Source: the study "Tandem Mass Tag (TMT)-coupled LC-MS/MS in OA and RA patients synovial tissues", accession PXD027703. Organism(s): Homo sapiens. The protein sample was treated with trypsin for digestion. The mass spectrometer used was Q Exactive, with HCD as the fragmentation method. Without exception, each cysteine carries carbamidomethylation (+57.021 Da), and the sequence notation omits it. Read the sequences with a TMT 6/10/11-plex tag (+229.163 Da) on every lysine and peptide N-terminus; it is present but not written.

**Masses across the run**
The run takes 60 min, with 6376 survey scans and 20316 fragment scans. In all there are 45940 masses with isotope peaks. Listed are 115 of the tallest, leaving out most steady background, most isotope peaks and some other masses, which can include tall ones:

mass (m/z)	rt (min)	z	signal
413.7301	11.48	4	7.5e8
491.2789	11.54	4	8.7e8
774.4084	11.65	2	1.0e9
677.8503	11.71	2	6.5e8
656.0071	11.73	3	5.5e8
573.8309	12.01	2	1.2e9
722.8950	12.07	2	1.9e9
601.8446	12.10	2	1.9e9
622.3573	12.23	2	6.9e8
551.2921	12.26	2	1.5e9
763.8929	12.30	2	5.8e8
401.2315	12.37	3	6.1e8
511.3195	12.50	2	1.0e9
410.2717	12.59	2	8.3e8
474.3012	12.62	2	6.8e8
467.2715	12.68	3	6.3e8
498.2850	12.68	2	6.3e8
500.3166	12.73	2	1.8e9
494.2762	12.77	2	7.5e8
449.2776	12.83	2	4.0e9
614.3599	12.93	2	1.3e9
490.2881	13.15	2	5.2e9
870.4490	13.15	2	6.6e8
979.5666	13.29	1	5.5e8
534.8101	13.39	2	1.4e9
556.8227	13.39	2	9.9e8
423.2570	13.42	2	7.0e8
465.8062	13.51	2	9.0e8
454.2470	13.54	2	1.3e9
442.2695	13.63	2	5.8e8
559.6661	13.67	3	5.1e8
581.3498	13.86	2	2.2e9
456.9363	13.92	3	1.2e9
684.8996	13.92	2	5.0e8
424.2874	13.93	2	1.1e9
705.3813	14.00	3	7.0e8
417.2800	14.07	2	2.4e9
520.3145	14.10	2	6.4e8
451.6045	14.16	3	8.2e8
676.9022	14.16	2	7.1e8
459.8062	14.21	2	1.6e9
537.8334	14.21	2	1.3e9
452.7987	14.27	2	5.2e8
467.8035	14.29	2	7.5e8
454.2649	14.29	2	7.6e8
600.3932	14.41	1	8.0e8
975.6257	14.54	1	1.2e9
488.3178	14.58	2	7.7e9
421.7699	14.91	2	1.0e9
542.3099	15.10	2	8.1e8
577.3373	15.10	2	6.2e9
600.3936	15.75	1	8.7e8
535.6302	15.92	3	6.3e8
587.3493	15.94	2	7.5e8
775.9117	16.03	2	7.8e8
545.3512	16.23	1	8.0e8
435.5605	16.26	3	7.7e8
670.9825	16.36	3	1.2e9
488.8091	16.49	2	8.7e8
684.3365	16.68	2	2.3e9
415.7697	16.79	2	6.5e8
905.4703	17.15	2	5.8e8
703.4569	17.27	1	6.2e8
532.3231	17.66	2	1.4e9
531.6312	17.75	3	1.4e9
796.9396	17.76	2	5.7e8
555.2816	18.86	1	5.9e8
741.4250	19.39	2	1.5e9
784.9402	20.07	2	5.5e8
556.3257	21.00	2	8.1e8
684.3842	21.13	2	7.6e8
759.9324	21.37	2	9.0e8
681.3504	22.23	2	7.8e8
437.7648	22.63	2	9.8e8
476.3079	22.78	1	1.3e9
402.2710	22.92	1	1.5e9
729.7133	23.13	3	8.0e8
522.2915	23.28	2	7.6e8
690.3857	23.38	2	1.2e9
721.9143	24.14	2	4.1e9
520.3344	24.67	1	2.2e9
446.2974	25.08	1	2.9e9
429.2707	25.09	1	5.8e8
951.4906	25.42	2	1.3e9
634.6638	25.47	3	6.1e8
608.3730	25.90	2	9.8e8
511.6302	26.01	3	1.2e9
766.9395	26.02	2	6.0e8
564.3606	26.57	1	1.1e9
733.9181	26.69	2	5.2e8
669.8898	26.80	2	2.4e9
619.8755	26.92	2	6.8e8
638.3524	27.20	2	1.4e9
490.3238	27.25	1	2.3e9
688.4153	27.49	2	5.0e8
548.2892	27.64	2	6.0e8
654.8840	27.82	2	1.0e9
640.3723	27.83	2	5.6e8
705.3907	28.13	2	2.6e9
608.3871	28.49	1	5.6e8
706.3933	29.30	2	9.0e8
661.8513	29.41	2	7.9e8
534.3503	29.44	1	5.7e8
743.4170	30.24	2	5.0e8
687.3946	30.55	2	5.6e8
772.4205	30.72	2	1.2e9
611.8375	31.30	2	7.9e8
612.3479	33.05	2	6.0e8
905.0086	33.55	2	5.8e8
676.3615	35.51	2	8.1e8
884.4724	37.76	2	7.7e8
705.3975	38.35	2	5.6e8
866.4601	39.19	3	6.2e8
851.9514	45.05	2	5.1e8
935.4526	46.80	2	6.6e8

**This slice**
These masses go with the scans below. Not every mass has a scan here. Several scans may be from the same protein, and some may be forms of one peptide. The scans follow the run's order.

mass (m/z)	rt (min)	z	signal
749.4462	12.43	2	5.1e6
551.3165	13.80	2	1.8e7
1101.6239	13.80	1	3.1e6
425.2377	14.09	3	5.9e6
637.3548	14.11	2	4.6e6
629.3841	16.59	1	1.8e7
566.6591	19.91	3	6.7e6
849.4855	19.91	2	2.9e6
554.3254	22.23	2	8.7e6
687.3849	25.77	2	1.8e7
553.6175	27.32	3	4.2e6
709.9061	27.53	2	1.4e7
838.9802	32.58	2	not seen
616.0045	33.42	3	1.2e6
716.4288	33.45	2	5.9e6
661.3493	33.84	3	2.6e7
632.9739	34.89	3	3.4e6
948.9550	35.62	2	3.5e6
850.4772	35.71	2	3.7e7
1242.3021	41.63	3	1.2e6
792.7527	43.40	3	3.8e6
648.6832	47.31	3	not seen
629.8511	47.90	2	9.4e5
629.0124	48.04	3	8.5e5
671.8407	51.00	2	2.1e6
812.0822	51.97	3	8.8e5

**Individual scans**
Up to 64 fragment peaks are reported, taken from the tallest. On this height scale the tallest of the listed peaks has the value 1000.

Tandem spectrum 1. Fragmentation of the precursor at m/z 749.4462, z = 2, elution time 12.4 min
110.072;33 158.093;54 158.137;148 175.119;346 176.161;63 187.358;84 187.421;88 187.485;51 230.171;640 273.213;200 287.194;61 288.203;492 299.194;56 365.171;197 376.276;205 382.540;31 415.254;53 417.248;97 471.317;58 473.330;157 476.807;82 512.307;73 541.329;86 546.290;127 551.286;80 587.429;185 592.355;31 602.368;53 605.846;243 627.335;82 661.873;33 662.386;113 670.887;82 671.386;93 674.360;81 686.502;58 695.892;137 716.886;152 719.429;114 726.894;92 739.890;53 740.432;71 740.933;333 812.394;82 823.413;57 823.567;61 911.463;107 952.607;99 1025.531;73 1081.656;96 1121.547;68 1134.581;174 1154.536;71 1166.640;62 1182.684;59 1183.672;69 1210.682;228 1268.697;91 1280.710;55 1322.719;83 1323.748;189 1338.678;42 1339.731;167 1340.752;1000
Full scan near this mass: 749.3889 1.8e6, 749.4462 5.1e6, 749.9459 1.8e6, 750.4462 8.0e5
Potential peptides:
  KVHEEEIR [0.99]
Protein: Desmin (DES, P17661)
Matched peaks: Imm-H = 110.072 | y1-NH3 = 158.093 | y1 = 175.119 | tag ion = 230.171 | y2 = 288.203 | y3 = 417.248 | b4++ = 476.807 | b5++ = 541.329 | y4 = 546.290 | b1 = 587.429 | b6++ = 605.846 | b7++ = 662.386 | b2 = 686.502 | precursor-H2O++ = 740.432 | precursor-NH3++ = 740.933 | y6 = 812.394 | b3 = 823.567 | y7 = 911.463 | b4 = 952.607 | b5 = 1081.656 | b6 = 1210.682 | b7 = 1323.748

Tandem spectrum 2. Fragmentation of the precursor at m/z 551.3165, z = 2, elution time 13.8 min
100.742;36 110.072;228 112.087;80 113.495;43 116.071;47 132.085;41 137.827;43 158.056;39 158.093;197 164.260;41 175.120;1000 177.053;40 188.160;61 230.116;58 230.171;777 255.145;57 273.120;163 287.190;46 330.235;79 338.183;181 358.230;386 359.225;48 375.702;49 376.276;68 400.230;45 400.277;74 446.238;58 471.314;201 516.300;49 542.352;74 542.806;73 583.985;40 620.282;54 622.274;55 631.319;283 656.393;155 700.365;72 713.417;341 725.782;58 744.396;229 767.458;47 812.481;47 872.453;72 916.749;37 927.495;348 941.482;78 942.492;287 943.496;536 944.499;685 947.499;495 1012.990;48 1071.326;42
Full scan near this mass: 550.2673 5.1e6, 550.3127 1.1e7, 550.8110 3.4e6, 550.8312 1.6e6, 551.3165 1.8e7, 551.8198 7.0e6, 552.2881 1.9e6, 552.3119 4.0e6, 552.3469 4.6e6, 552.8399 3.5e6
Potential peptides:
  QLANGVDR [0.99]
Protein: Complement C3 (C3, P01024)
Matched peaks: Imm-R-NH3 = 112.087 | y1-NH3 = 158.093 | y1 = 175.120 | tag ion = 230.171 | y2-NH3 = 273.120 | a1 = 330.235 | b1 = 358.230 | y4 = 446.238 | b2 = 471.314 | b3 = 542.352 | precursor-NH3++ = 542.806 | y6 = 631.319 | b4 = 656.393 | b5 = 713.417 | y7 = 744.396 | b6 = 812.481

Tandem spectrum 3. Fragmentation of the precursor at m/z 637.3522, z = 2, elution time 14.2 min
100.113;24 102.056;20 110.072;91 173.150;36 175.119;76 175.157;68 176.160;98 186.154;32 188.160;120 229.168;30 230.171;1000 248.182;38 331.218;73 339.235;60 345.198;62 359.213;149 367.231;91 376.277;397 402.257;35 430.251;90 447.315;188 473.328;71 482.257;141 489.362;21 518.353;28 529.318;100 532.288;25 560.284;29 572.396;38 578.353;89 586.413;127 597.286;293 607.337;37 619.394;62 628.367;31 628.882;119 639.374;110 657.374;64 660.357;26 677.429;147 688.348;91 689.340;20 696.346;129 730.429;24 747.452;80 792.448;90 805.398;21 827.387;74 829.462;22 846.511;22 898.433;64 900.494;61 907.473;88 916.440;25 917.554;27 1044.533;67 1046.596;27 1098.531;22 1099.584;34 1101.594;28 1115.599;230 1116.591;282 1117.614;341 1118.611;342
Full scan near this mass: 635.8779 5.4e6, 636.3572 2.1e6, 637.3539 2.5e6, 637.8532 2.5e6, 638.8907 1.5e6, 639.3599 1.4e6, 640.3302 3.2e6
Potential peptides:
  HDDVMAK [0.99]
Protein: 26S proteasome non-ATPase regulatory subunit 1 (PSMD1, Q99460)
Matched peaks: Imm-H = 110.072 | tag ion = 230.171 | a1 = 339.235 | b1 = 367.231 | y1 = 376.277 | y2 = 447.315 | b2 = 482.257 | y3 = 578.353 | b3 = 597.286 | y4 = 677.429 | b4 = 696.346 | y5 = 792.448 | b5 = 827.387 | b6 = 898.433 | y6 = 907.473

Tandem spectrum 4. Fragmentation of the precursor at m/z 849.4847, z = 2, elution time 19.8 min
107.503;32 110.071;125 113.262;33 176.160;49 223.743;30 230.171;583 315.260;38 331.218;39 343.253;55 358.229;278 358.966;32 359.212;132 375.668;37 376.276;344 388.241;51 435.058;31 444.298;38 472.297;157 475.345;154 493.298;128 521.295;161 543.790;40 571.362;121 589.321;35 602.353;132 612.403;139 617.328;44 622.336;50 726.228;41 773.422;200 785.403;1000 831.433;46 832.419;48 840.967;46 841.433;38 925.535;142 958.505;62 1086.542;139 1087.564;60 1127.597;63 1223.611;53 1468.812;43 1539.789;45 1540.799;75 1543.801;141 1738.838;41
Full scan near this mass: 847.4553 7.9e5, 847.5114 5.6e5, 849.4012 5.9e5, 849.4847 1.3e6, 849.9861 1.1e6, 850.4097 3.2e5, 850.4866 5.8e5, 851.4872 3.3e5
Potential peptides:
  ELVSDANQHVK [0.99]
Protein: Serine/threonine-protein phosphatase 2A 65 kDa regulatory subunit A alpha isoform (PPP2R1A, P30153)
Matched peaks: Imm-H = 110.071 | tag ion = 230.171 | a1 = 331.218 | b1 = 359.212 | y1 = 376.276 | a2 = 444.298 | b2 = 472.297 | y2 = 475.345 | b3 = 571.362 | y3 = 612.403 | b5 = 773.422 | precursor-NH3++ = 840.967 | y6 = 925.535 | b7 = 958.505 | b8 = 1086.542 | y8 = 1127.597 | b9 = 1223.611

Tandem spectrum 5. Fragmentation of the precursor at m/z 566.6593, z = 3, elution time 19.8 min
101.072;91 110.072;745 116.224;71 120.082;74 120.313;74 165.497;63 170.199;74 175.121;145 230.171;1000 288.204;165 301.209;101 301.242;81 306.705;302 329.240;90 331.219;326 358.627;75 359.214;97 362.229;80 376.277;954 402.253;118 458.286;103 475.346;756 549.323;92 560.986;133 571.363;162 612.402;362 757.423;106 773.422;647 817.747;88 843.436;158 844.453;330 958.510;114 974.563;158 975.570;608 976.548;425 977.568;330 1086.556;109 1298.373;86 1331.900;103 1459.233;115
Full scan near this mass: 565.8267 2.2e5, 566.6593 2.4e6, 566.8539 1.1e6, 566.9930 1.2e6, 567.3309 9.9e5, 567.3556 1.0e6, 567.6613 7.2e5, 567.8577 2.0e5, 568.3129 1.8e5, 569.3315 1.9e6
Same neutral mass as scan 4, in a different charge state and at about the same time. Recurring here: scan 4's b1, b3, b5, b7, b8, y1, y2 and y3.
Potential peptides:
  ELVSDANQHVK [0.99]
Protein: Serine/threonine-protein phosphatase 2A 65 kDa regulatory subunit A alpha isoform (PPP2R1A, P30153)
Matched peaks: Imm-Q = 101.072 | Imm-H = 110.072 | tag ion = 230.171 | y3++ = 306.705 | a1 = 331.219 | b1 = 359.214 | y1 = 376.277 | y2 = 475.346 | precursor-NH3+++ = 560.986 | b3 = 571.363 | y3 = 612.402 | b5 = 773.422 | b6 = 844.453 | b7 = 958.510 | b8 = 1086.556

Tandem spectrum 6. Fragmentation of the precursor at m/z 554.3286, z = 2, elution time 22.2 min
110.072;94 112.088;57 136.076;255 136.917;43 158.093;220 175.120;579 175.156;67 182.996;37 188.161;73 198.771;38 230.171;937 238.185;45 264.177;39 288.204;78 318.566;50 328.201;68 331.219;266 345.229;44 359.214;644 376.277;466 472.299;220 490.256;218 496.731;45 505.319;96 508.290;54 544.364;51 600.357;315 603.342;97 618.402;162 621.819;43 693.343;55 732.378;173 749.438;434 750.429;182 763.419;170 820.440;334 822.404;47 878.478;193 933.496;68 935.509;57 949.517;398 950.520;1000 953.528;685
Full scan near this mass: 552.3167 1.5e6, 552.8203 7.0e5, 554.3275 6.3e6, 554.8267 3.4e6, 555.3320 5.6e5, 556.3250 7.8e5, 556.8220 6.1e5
Potential peptides:
  EIQYGIR [0.90]
Protein: Branched-chain-amino-acid aminotransferase, mitochondrial (BCAT2, O15382)
Matched peaks: Imm-R-NH3 = 112.088 | Imm-Y = 136.076 | y1-NH3 = 158.093 | y1 = 175.120 | tag ion = 230.171 | y2 = 288.204 | y3-NH3 = 328.201 | a1 = 331.219 | y3 = 345.229 | b1 = 359.214 | b2 = 472.299 | y4 = 508.290 | b3 = 600.357 | y6 = 749.438 | b4 = 763.419 | b5 = 820.440

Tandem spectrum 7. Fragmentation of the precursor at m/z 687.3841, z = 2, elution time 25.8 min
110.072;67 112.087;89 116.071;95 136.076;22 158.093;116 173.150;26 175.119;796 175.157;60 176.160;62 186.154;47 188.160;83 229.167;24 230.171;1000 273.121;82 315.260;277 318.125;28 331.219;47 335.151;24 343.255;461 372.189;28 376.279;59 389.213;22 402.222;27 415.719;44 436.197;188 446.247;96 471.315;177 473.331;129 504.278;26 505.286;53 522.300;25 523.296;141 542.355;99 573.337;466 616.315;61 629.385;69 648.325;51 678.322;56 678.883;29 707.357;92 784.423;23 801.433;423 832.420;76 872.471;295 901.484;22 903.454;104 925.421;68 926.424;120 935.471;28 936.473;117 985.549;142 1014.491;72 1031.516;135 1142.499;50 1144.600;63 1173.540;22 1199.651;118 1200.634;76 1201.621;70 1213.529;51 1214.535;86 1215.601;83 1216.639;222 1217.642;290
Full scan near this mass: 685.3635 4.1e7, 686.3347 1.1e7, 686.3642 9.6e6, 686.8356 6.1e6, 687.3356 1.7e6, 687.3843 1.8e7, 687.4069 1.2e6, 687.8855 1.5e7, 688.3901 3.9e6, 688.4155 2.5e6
Potential peptides:
  LQASGDALVDR [0.99]
Protein: Collectin-12 (COLEC12, Q5KU26)
Matched peaks: Imm-R-NH3 = 112.087 | y1-NH3 = 158.093 | y1 = 175.119 | tag ion = 230.171 | y2-NH3 = 273.121 | a1 = 315.260 | b1 = 343.255 | y3-NH3 = 372.189 | y3 = 389.213 | b2 = 471.315 | b3 = 542.355 | y5 = 573.337 | b4 = 629.385 | b6 = 801.433 | y8 = 832.420 | b7 = 872.471 | y9 = 903.454 | b8 = 985.549 | y10-NH3 = 1014.491 | y10 = 1031.516 | b10 = 1199.651
Probable second peptide in the scan: TDGFGIDTCR, charge 2, m/z 685.83; its peaks: y2 = 335.151 | y3 = 436.197 | b2 = 446.247 | b5 = 707.357 | y8 = 925.421 | b7 = 935.471

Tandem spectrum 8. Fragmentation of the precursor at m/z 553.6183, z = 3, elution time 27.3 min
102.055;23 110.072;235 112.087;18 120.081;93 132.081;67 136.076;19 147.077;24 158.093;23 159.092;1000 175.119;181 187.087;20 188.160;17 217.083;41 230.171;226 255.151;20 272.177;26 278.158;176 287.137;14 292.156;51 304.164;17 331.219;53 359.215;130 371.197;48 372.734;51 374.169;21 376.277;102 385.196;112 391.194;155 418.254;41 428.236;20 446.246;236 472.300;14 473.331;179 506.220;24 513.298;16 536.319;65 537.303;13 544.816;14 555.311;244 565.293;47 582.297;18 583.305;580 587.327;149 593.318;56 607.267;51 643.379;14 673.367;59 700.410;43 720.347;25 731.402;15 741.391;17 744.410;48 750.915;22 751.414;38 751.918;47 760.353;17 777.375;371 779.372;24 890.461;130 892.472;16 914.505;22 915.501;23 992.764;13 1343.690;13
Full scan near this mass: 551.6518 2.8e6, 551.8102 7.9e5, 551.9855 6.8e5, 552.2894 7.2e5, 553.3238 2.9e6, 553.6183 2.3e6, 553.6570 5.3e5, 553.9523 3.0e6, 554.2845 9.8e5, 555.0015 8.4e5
Potential peptides:
  ESHWIGLTDSER [0.99]
Protein: Collectin-12 (COLEC12, Q5KU26)
Matched peaks: Imm-E = 102.055 | Imm-H = 110.072 | Imm-R-NH3 = 112.087 | y1-NH3 = 158.093 | Imm-W = 159.092 | y1 = 175.119 | internal TD = 217.083 | tag ion = 230.171 | y2-NH3 = 287.137 | b3++ = 292.156 | y2 = 304.164 | a1 = 331.219 | b1 = 359.215 | y3-NH3 = 374.169 | b4++ = 385.196 | y3 = 391.194 | a2 = 418.254 | b2-H2O = 428.236 | b2 = 446.246 | y4 = 506.220 | a3 = 555.311 | b3-H2O = 565.293 | b3 = 583.305 | y5 = 607.267 | y6 = 720.347 | y7-NH3 = 760.353 | y7 = 777.375 | y8 = 890.461

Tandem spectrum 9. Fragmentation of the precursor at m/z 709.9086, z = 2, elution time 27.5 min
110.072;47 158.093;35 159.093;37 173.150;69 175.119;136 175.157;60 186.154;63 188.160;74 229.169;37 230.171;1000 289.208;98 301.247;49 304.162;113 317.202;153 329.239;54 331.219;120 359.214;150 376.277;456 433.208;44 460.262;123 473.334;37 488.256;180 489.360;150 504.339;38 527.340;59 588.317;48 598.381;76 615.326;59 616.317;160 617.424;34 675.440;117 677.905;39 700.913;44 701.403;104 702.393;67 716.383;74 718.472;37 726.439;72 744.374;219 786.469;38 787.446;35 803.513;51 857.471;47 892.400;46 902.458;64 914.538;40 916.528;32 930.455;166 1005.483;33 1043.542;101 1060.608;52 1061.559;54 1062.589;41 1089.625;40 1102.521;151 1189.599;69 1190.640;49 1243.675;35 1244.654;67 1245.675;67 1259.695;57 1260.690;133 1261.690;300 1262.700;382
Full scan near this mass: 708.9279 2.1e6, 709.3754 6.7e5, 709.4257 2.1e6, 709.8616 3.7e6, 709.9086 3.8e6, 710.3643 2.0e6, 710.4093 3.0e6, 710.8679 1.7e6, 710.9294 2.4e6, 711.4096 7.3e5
Potential peptides:
  EEQQWIK [0.99]
Protein: Collectin-12 (COLEC12, Q5KU26)
Matched peaks: Imm-W = 159.093 | tag ion = 230.171 | a1 = 331.219 | b1 = 359.214 | y1 = 376.277 | a2 = 460.262 | b2 = 488.256 | y2 = 489.360 | a3 = 588.317 | b3 = 616.317 | y3 = 675.440 | precursor-NH3++ = 701.403 | a4 = 716.383 | b4 = 744.374 | y4-NH3 = 786.469 | a5 = 902.458 | y5-NH3 = 914.538 | b5 = 930.455 | b6 = 1043.542 | y6 = 1060.608

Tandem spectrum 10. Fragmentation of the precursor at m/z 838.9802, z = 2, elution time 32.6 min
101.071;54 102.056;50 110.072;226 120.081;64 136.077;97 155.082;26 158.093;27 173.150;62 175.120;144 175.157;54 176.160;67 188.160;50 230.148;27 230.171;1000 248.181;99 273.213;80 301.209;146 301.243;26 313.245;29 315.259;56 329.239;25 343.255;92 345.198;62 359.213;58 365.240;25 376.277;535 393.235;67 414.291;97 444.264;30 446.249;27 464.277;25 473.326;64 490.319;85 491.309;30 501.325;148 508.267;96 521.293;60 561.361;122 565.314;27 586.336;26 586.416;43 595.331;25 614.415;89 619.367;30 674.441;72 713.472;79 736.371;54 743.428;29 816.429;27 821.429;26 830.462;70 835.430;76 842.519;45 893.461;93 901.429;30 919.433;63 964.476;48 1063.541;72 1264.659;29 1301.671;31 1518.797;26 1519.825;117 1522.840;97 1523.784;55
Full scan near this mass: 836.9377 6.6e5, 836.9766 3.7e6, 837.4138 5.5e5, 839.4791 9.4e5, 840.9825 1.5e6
Potential peptides:
  ALSIVESEQDK [0.99]
Protein: Superkiller complex protein 3 (SKIC3, Q6PGP7)
Matched peaks: Imm-Q = 101.071 | Imm-E = 102.056 | tag ion = 230.171 | a1 = 273.213 | b1 = 301.209 | y1 = 376.277 | b2 = 414.291 | a3 = 473.326 | y2 = 491.309 | b3 = 501.325 | a4 = 586.416 | b4 = 614.415 | y3 = 619.367 | b5 = 713.472 | precursor-NH3++ = 830.462 | y5 = 835.430 | b6 = 842.519 | y6 = 964.476 | y7 = 1063.541 | b10 = 1301.671

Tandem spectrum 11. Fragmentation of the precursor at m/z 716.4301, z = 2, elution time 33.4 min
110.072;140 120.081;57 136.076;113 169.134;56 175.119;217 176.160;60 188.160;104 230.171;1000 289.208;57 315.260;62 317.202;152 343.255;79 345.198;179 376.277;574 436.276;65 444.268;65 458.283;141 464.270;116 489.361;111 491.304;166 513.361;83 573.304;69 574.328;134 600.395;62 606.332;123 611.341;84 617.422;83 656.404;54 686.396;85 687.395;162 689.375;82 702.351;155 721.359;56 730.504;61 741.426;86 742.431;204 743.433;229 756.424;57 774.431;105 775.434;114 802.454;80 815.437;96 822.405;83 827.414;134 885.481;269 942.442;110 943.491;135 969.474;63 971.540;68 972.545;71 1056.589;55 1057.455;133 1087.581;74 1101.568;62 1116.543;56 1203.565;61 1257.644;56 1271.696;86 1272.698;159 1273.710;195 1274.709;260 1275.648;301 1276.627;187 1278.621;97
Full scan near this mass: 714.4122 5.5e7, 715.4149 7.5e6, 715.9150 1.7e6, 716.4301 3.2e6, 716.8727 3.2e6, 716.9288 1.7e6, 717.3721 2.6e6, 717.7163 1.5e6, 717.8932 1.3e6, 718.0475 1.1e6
Potential peptides:
  DVEELQLK [0.99]
Protein: CAP-Gly domain-containing linker protein 1 (CLIP1, P30622)
Matched peaks: tag ion = 230.171 | a1 = 317.202 | b1 = 345.198 | y1 = 376.277 | b2 = 444.268 | y2 = 489.361 | b3 = 573.304 | y3-NH3 = 600.395 | y3 = 617.422 | b4 = 702.351 | y4 = 730.504 | b5 = 815.437 | b6 = 943.491 | b7 = 1056.589
Probable second peptide in the scan: SFFTDDDK, charge 2, m/z 716.87; its peaks: b2 = 464.270 | y2 = 491.304 | y3 = 606.332 | b3 = 611.341 | y4 = 721.359 | y5 = 822.405 | b5 = 827.414 | b6 = 942.442 | y6 = 969.474 | y7 = 1116.543

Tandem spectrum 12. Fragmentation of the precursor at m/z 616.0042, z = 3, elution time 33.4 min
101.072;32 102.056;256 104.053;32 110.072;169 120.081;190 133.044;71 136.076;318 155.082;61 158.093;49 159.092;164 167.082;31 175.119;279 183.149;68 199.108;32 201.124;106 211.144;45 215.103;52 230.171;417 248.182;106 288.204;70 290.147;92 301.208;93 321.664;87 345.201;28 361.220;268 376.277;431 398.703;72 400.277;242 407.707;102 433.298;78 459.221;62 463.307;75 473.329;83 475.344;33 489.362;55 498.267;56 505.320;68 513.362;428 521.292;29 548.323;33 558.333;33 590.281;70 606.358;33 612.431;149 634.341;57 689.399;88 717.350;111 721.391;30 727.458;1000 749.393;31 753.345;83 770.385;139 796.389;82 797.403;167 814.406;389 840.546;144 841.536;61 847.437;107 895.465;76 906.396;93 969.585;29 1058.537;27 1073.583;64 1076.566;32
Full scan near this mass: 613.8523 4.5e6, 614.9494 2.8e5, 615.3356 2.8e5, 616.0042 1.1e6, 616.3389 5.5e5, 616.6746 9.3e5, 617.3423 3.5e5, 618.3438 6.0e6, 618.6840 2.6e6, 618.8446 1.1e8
Potential peptides:
  AVLVDLEPGTMDSIR at M+1 [0.85]
Matched peaks: Imm-E = 102.056 | Imm-M = 104.053 | y1-NH3 = 158.093 | y1 = 175.119 | tag ion = 230.171 | y2 = 288.204 | b1 = 301.208 | b2 = 400.277 | b3 = 513.362 | b4 = 612.431 | b5 = 727.458 | b6 = 840.546 | b7 = 969.585

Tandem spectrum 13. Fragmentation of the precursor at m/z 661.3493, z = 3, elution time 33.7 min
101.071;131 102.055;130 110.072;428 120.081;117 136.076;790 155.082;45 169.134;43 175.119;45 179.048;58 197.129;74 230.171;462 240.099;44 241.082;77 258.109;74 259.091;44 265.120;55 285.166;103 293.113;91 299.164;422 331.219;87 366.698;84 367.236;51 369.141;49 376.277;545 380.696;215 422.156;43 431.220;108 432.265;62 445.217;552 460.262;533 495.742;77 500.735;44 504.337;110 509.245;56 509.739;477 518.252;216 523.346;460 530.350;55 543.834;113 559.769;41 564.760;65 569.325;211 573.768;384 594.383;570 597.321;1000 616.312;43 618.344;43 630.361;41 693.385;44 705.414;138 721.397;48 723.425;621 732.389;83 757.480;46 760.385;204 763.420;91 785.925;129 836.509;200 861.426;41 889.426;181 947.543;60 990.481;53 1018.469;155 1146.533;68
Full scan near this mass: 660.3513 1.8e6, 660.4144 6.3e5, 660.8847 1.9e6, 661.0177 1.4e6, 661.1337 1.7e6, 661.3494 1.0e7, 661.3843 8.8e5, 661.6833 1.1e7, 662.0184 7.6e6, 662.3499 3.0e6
Potential peptides:
  TEHYEEQIEAFK [0.99]
Protein: Complement component C9 (C9, P02748)
Matched peaks: Imm-Q = 101.071 | Imm-E = 102.055 | Imm-H = 110.072 | Imm-F = 120.081 | Imm-Y = 136.076 | tag ion = 230.171 | internal EQ-H2O = 240.099 | internal EE-H2O = 241.082 | internal EQ = 258.109 | internal EE = 259.091 | internal YE-CO = 265.120 | internal YE = 293.113 | b3++ = 299.164 | b1 = 331.219 | y1 = 376.277 | b4++ = 380.696 | internal YEE = 422.156 | a2 = 432.265 | b5++ = 445.217 | b2 = 460.262 | b6-H2O++ = 500.735 | b6++ = 509.739 | y2 = 523.346 | b7-H2O++ = 564.760 | a3 = 569.325 | b7++ = 573.768 | y3 = 594.383 | b3 = 597.321 | y4-H2O = 705.414 | y4 = 723.425 | a4 = 732.389 | b4 = 760.385 | y5 = 836.509 | b5 = 889.426 | y6-NH3 = 947.543 | a6 = 990.481 | b6 = 1018.469 | b7 = 1146.533

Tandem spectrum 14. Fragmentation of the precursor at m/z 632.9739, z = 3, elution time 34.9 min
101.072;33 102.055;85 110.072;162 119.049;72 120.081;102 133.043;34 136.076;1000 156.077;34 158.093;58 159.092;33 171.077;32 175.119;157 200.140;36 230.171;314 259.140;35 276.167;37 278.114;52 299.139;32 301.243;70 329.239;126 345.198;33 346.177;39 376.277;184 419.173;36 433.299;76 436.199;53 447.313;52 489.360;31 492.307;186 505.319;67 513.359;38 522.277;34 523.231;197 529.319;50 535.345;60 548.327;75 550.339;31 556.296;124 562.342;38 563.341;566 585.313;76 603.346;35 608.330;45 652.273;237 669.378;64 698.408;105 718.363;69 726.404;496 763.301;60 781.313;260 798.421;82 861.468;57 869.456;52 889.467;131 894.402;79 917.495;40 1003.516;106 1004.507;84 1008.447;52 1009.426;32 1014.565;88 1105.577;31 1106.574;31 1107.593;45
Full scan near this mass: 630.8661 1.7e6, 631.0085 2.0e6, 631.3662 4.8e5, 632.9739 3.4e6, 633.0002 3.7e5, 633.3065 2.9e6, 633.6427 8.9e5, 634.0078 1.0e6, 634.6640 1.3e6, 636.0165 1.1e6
Potential peptides:
  VYAYYNLEESCTR [0.99]
Protein: Complement C3 (C3, P01024)
Matched peaks: Imm-E = 102.055 | Imm-C(cam) = 133.043 | Imm-Y = 136.076 | y1-NH3 = 158.093 | y1 = 175.119 | tag ion = 230.171 | y2-NH3 = 259.140 | y2 = 276.167 | internal YN = 278.114 | a1 = 301.243 | b1 = 329.239 | y3-NH3 = 419.173 | y3 = 436.199 | b2 = 492.307 | y4 = 523.231 | a3 = 535.345 | b3 = 563.341 | y5 = 652.273 | a4 = 698.408 | b4 = 726.404 | y6-H2O = 763.301 | y6 = 781.313 | a5 = 861.468 | b5 = 889.467 | y7 = 894.402 | b6 = 1003.516 | y8 = 1008.447

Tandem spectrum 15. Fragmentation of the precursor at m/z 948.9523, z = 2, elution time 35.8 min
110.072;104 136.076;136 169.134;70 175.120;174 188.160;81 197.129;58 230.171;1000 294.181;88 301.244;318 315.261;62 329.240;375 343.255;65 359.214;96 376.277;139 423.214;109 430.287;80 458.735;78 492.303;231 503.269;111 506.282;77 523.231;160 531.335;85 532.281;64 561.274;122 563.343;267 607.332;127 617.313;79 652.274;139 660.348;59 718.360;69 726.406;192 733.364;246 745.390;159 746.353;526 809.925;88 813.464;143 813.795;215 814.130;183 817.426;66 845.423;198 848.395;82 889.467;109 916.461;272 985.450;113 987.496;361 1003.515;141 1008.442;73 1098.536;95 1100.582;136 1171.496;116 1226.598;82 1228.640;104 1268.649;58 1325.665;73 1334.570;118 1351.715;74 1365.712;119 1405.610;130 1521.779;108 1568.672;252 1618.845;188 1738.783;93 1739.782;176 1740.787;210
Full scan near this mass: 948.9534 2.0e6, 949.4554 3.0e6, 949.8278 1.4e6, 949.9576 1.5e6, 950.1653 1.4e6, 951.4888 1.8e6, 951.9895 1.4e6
The same neutral mass as scan 14, at another charge. The peaks in common include that scan's b3, b4, b5, b6, y1, y4, y5 and y8.
Potential peptides:
  VYAYYNLEESCTR [0.99]
Protein: Complement C3 (C3, P01024)
Matched peaks: Imm-Y = 136.076 | y1 = 175.120 | tag ion = 230.171 | a1 = 301.244 | b1 = 329.240 | b2 = 492.303 | y4 = 523.231 | b3 = 563.343 | y5 = 652.274 | b4 = 726.406 | b5 = 889.467 | b6 = 1003.515 | y8 = 1008.442 | y10 = 1334.570 | y11 = 1405.610 | y12 = 1568.672

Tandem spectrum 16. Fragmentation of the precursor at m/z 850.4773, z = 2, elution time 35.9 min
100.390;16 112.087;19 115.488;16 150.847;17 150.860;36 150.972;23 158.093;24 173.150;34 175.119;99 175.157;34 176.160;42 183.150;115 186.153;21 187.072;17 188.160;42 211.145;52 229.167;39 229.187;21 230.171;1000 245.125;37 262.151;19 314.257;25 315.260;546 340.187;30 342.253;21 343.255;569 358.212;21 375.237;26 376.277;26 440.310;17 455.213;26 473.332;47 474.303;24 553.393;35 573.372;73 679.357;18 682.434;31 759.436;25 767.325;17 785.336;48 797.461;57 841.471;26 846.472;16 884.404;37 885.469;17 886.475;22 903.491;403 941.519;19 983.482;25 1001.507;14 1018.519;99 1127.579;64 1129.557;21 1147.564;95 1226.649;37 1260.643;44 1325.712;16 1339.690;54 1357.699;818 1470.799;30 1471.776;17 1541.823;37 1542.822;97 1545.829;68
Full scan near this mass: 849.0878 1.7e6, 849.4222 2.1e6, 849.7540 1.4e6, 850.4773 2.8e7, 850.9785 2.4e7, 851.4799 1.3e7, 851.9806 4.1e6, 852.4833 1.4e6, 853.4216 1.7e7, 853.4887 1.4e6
Potential peptides:
  IPIEDGSGEVVLSR [0.99]
Protein: Complement C3 (C3, P01024)
Matched peaks: Imm-R-NH3 = 112.087 | y1-NH3 = 158.093 | y1 = 175.119 | internal PI-CO = 183.150 | internal GE = 187.072 | internal PI = 211.145 | tag ion = 230.171 | y2-NH3 = 245.125 | y2 = 262.151 | a1 = 315.260 | internal PIE = 340.187 | b1 = 343.255 | y3-NH3 = 358.212 | y3 = 375.237 | b2 = 440.310 | internal PIED = 455.213 | y4 = 474.303 | b3 = 553.393 | y5 = 573.372 | y13++ = 679.357 | b4 = 682.434 | y7 = 759.436 | b5 = 797.461 | precursor-H2O++ = 841.471 | y8 = 846.472 | y9-NH3 = 886.475 | y9 = 903.491 | b7 = 941.519 | y10 = 1018.519 | b9 = 1127.579 | y11-H2O = 1129.557 | y11 = 1147.564 | b10 = 1226.649 | y12 = 1260.643 | b11 = 1325.712 | y13-H2O = 1339.690 | y13 = 1357.699

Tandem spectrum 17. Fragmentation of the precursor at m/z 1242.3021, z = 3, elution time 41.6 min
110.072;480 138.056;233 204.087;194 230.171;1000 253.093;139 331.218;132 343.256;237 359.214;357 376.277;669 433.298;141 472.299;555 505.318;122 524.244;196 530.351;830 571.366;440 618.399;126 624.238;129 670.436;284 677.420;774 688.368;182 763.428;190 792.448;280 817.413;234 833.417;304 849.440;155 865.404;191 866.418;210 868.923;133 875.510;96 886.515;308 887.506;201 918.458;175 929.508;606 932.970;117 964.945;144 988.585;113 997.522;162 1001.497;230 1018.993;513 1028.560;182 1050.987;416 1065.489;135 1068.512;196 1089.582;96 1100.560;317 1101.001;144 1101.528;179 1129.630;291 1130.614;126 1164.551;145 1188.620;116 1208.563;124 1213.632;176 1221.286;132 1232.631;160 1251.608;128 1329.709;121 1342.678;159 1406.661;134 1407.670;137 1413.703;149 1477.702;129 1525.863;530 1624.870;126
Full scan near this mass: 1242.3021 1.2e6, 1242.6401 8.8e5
Potential peptides:
  LESEETM[Oxidation]VLEAHDAQGDVPVTVTVHDFPGK [0.99]
Protein: Complement C3 (C3, P01024)
Matched peaks: Imm-H = 110.072 | tag ion = 230.171 | internal HD = 253.093 | b1 = 343.256 | y1 = 376.277 | y2 = 433.298 | b2 = 472.299 | y3 = 530.351 | y4 = 677.420 | b4 = 688.368 | y12++ = 763.428 | y5 = 792.448 | b5 = 817.413 | b13++ = 865.404 | b6 = 918.458 | y6 = 929.508 | b15++ = 964.945 | b7-CH4SO = 1001.497 | y7 = 1028.560 | b17++ = 1050.987 | b7 = 1065.489 | y8 = 1129.630 | b8 = 1164.551 | y12 = 1525.863

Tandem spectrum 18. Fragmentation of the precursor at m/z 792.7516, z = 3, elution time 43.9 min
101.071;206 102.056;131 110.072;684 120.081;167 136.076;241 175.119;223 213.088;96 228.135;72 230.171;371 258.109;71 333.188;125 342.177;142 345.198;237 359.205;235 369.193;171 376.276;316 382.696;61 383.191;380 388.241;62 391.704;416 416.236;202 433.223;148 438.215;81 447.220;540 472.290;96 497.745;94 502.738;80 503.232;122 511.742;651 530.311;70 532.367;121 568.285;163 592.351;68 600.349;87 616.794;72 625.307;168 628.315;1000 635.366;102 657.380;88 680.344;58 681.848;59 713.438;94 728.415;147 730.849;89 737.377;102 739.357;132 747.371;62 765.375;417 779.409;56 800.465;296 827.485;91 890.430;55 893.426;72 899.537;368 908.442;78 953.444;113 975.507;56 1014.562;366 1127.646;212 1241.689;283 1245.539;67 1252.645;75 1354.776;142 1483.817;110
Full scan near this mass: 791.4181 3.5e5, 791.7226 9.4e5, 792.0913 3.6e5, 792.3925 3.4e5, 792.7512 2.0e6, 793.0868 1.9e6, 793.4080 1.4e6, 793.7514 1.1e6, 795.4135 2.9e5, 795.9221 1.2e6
Potential peptides:
  DAPDHQELNLDVSLQLPSR [0.99]
Protein: Complement C3 (C3, P01024)
Matched peaks: Imm-Q = 101.071 | Imm-E = 102.056 | Imm-H = 110.072 | y1 = 175.119 | internal PD = 213.088 | y4-NH3++ = 228.135 | tag ion = 230.171 | internal QE = 258.109 | y3-NH3 = 342.177 | b1 = 345.198 | y3 = 359.205 | b5++ = 383.191 | a2 = 388.241 | b2 = 416.236 | b6-H2O++ = 438.215 | b6++ = 447.220 | y4 = 472.290 | b7-H2O++ = 502.738 | b7-NH3++ = 503.232 | b7++ = 511.742 | b8++ = 568.285 | y5 = 600.349 | b9-NH3++ = 616.794 | b9++ = 625.307 | b4 = 628.315 | b10++ = 681.848 | y6 = 713.438 | b11-NH3++ = 730.849 | a5 = 737.377 | b11++ = 739.357 | b5-H2O = 747.371 | b5 = 765.375 | y7 = 800.465 | y8 = 899.537 | y9 = 1014.562 | y10 = 1127.646 | y11 = 1241.689 | y12 = 1354.776 | y13 = 1483.817

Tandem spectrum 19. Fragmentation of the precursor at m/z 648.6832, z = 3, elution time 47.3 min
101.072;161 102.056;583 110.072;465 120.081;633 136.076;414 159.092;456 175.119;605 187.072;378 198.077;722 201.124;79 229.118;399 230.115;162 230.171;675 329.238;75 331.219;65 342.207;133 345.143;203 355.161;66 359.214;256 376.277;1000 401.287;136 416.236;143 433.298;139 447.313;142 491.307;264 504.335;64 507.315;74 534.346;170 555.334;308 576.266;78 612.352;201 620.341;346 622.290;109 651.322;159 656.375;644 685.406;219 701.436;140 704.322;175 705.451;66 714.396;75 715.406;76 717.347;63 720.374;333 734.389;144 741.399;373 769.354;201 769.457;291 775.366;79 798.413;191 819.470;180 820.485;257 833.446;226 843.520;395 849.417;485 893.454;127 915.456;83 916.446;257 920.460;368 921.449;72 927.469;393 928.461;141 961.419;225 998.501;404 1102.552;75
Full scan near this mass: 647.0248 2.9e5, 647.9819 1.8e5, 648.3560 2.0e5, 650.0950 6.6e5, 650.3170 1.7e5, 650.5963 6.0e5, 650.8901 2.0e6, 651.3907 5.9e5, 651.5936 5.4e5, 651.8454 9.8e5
Potential peptides:
  EPVGEGEALLGM[Oxidation]DLLR [0.99]
Protein: Secernin-2 (SCRN2, Q96FV2)
Matched peaks: Imm-E = 102.056 | y1 = 175.119 | tag ion = 230.171 | a1 = 331.219 | b1 = 359.214 | y3 = 401.287 | b3 = 555.334 | b4 = 612.352 | y6-CH4SO = 656.375 | y6 = 720.374 | b5 = 741.399 | y7-CH4SO = 769.457 | b6 = 798.413 | y7 = 833.446 | b7 = 927.469 | b8 = 998.501

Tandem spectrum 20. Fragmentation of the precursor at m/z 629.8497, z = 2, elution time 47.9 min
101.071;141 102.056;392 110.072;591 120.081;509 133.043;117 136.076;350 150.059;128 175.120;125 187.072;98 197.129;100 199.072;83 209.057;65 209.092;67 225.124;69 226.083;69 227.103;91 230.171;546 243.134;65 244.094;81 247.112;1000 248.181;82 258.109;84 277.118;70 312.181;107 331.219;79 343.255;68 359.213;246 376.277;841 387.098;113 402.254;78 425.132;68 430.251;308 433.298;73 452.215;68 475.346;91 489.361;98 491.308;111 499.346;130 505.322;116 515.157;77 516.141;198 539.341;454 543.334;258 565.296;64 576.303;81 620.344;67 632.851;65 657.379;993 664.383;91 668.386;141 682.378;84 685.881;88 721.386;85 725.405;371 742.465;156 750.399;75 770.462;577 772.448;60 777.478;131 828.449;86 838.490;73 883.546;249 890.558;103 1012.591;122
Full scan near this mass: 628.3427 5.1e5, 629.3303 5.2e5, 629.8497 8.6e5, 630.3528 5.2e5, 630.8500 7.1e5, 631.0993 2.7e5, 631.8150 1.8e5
Potential peptides:
  EAINLLEPM [0.99]
Protein: 26S proteasome non-ATPase regulatory subunit 1 (PSMD1, Q99460)
Matched peaks: Imm-E = 102.056 | y1 = 150.059 | tag ion = 230.171 | y2 = 247.112 | a1 = 331.219 | b1 = 359.213 | a2 = 402.254 | b2 = 430.251 | b3 = 543.334 | b4 = 657.379 | a5 = 742.465 | b5 = 770.462 | b6 = 883.546 | b7 = 1012.591

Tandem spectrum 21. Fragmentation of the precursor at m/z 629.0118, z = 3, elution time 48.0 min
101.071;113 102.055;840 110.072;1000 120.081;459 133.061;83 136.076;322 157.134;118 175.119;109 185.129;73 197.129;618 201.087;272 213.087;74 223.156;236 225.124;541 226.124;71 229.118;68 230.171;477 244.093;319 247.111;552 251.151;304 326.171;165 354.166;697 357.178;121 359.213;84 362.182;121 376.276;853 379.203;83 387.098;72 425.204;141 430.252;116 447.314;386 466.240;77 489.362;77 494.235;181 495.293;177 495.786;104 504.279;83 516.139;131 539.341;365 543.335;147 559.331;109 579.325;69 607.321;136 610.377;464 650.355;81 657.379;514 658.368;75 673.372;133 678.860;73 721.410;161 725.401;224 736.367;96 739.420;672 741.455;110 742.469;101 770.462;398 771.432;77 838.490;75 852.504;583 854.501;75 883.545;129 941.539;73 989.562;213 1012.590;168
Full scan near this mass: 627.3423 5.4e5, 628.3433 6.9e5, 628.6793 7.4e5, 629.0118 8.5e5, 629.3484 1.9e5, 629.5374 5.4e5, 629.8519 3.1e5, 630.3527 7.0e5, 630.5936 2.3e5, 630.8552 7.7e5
Potential peptides: no reliable match

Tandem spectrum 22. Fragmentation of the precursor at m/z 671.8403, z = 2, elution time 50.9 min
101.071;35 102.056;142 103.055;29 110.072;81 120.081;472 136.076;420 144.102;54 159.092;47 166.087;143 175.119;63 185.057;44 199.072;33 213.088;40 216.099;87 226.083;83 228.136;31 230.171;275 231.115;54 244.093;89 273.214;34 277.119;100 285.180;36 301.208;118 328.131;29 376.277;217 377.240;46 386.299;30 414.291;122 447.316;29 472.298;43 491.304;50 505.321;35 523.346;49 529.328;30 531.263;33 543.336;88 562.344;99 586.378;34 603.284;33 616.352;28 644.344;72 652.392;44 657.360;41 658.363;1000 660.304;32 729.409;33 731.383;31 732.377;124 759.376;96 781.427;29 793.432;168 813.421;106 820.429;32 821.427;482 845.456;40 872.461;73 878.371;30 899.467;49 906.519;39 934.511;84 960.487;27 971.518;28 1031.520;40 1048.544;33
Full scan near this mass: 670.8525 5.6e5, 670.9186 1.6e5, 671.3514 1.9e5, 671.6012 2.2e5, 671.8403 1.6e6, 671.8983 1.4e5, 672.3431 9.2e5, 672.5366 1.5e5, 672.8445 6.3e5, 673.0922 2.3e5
Potential peptides:
  AIEDYINEF [0.99]
Protein: Complement component C9 (C9, P02748)
Matched peaks: Imm-E = 102.056 | Imm-F = 120.081 | Imm-Y = 136.076 | y1 = 166.087 | internal NE-CO = 216.099 | internal NE-H2O = 226.083 | internal IN = 228.136 | tag ion = 230.171 | internal NE = 244.093 | a1 = 273.214 | y2-H2O = 277.119 | b1 = 301.208 | a2 = 386.299 | b2 = 414.291 | b3 = 543.336 | b4 = 658.363 | a5 = 793.432 | b5 = 821.427 | a6 = 906.519 | b6 = 934.511 | b7-NH3 = 1031.520 | b7 = 1048.544

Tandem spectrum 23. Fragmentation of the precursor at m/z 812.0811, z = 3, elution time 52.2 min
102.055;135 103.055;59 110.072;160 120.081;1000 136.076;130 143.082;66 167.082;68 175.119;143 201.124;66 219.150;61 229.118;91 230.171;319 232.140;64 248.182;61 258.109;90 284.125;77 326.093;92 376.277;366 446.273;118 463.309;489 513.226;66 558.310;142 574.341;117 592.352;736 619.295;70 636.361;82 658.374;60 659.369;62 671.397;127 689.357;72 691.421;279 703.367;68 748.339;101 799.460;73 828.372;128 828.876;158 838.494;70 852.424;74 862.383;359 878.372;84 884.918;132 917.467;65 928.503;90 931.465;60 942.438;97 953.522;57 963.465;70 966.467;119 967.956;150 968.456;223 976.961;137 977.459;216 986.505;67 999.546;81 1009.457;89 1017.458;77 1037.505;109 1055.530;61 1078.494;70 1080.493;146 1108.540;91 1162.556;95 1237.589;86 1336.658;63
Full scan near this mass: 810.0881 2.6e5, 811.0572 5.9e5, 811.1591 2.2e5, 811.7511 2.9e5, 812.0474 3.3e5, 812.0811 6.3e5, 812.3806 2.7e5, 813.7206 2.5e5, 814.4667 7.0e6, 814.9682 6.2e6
Potential peptides:
  EQALQEAM[Oxidation]EQLEQLELER at M+2 [0.60]
  EQALQEAM[Oxidation]EQLEQ[Deamidated]LELER at M+1 [0.05]
The extra dalton could be deamidation or an isotope peak.
Protein: Switch-associated protein 70 (SWAP70, Q9UH65), if the peptide is right
Matched peaks (best match): Imm-E = 102.055 | y1 = 175.119 | tag ion = 230.171 | b3 = 558.310 | y5 = 659.369 | b4 = 671.397 | b5 = 799.460 | b6 = 928.503 | b7 = 999.546 | y17++ = 1037.505

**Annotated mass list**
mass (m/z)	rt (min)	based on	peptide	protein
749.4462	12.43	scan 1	KVHEEEIR	DES
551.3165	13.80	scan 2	QLANGVDR	C3
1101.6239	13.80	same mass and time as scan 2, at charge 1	QLANGVDR	C3
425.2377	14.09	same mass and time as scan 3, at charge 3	HDDVMAK	PSMD1
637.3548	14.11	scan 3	HDDVMAK	PSMD1
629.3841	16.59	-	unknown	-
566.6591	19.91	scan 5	ELVSDANQHVK	PPP2R1A
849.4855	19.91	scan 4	ELVSDANQHVK	PPP2R1A
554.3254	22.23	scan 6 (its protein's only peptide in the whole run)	EIQYGIR	BCAT2 (rests on one peptide)
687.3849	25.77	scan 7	LQASGDALVDR	COLEC12
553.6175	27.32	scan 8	ESHWIGLTDSER	COLEC12
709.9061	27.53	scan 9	EEQQWIK	COLEC12
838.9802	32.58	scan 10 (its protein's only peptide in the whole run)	ALSIVESEQDK	SKIC3 (rests on one peptide)
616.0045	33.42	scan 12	AVLVDLEPGTMDSIR at M+1	-
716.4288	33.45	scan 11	DVEELQLK	CLIP1
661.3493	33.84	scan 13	TEHYEEQIEAFK	C9
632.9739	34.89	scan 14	VYAYYNLEESCTR	C3
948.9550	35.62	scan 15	VYAYYNLEESCTR	C3
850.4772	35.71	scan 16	IPIEDGSGEVVLSR	C3
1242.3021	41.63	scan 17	LESEETM[Oxidation]VLEAHDAQGDVPVTVTVHDFPGK	C3
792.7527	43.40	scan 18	DAPDHQELNLDVSLQLPSR	C3
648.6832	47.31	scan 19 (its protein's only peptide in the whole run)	EPVGEGEALLGM[Oxidation]DLLR	SCRN2 (rests on one peptide)
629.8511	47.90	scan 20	EAINLLEPM	PSMD1
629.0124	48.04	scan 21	unknown	-
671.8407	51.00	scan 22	AIEDYINEF	C9
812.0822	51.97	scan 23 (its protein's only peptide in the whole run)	EQALQEAM[Oxidation]EQLEQLELER at M+2 (uncertain)	SWAP70, if the peptide is right (rests on one peptide)

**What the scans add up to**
- Scans 2, 14, 15, 16, 17 and 18: 5 peptides of Complement C3 (C3, P01024). These scans cover residues 36-65, 291-304, 1285-1303, 1420-1427 and 1479-1491 of its 1663 residues.
- Scans 3 and 20: 2 peptides of 26S proteasome non-ATPase regulatory subunit 1 (PSMD1, Q99460). These scans cover residues 667-675 and 721-727 of its 953 residues.
- Scans 7, 8 and 9: 3 peptides of Collectin-12 (COLEC12, Q5KU26). These scans cover residues 139-149, 649-655 and 662-673 of its 742 residues.
- Scans 13 and 22: 2 peptides of Complement component C9 (C9, P02748). These scans cover residues 214-225 and 497-505 of its 559 residues.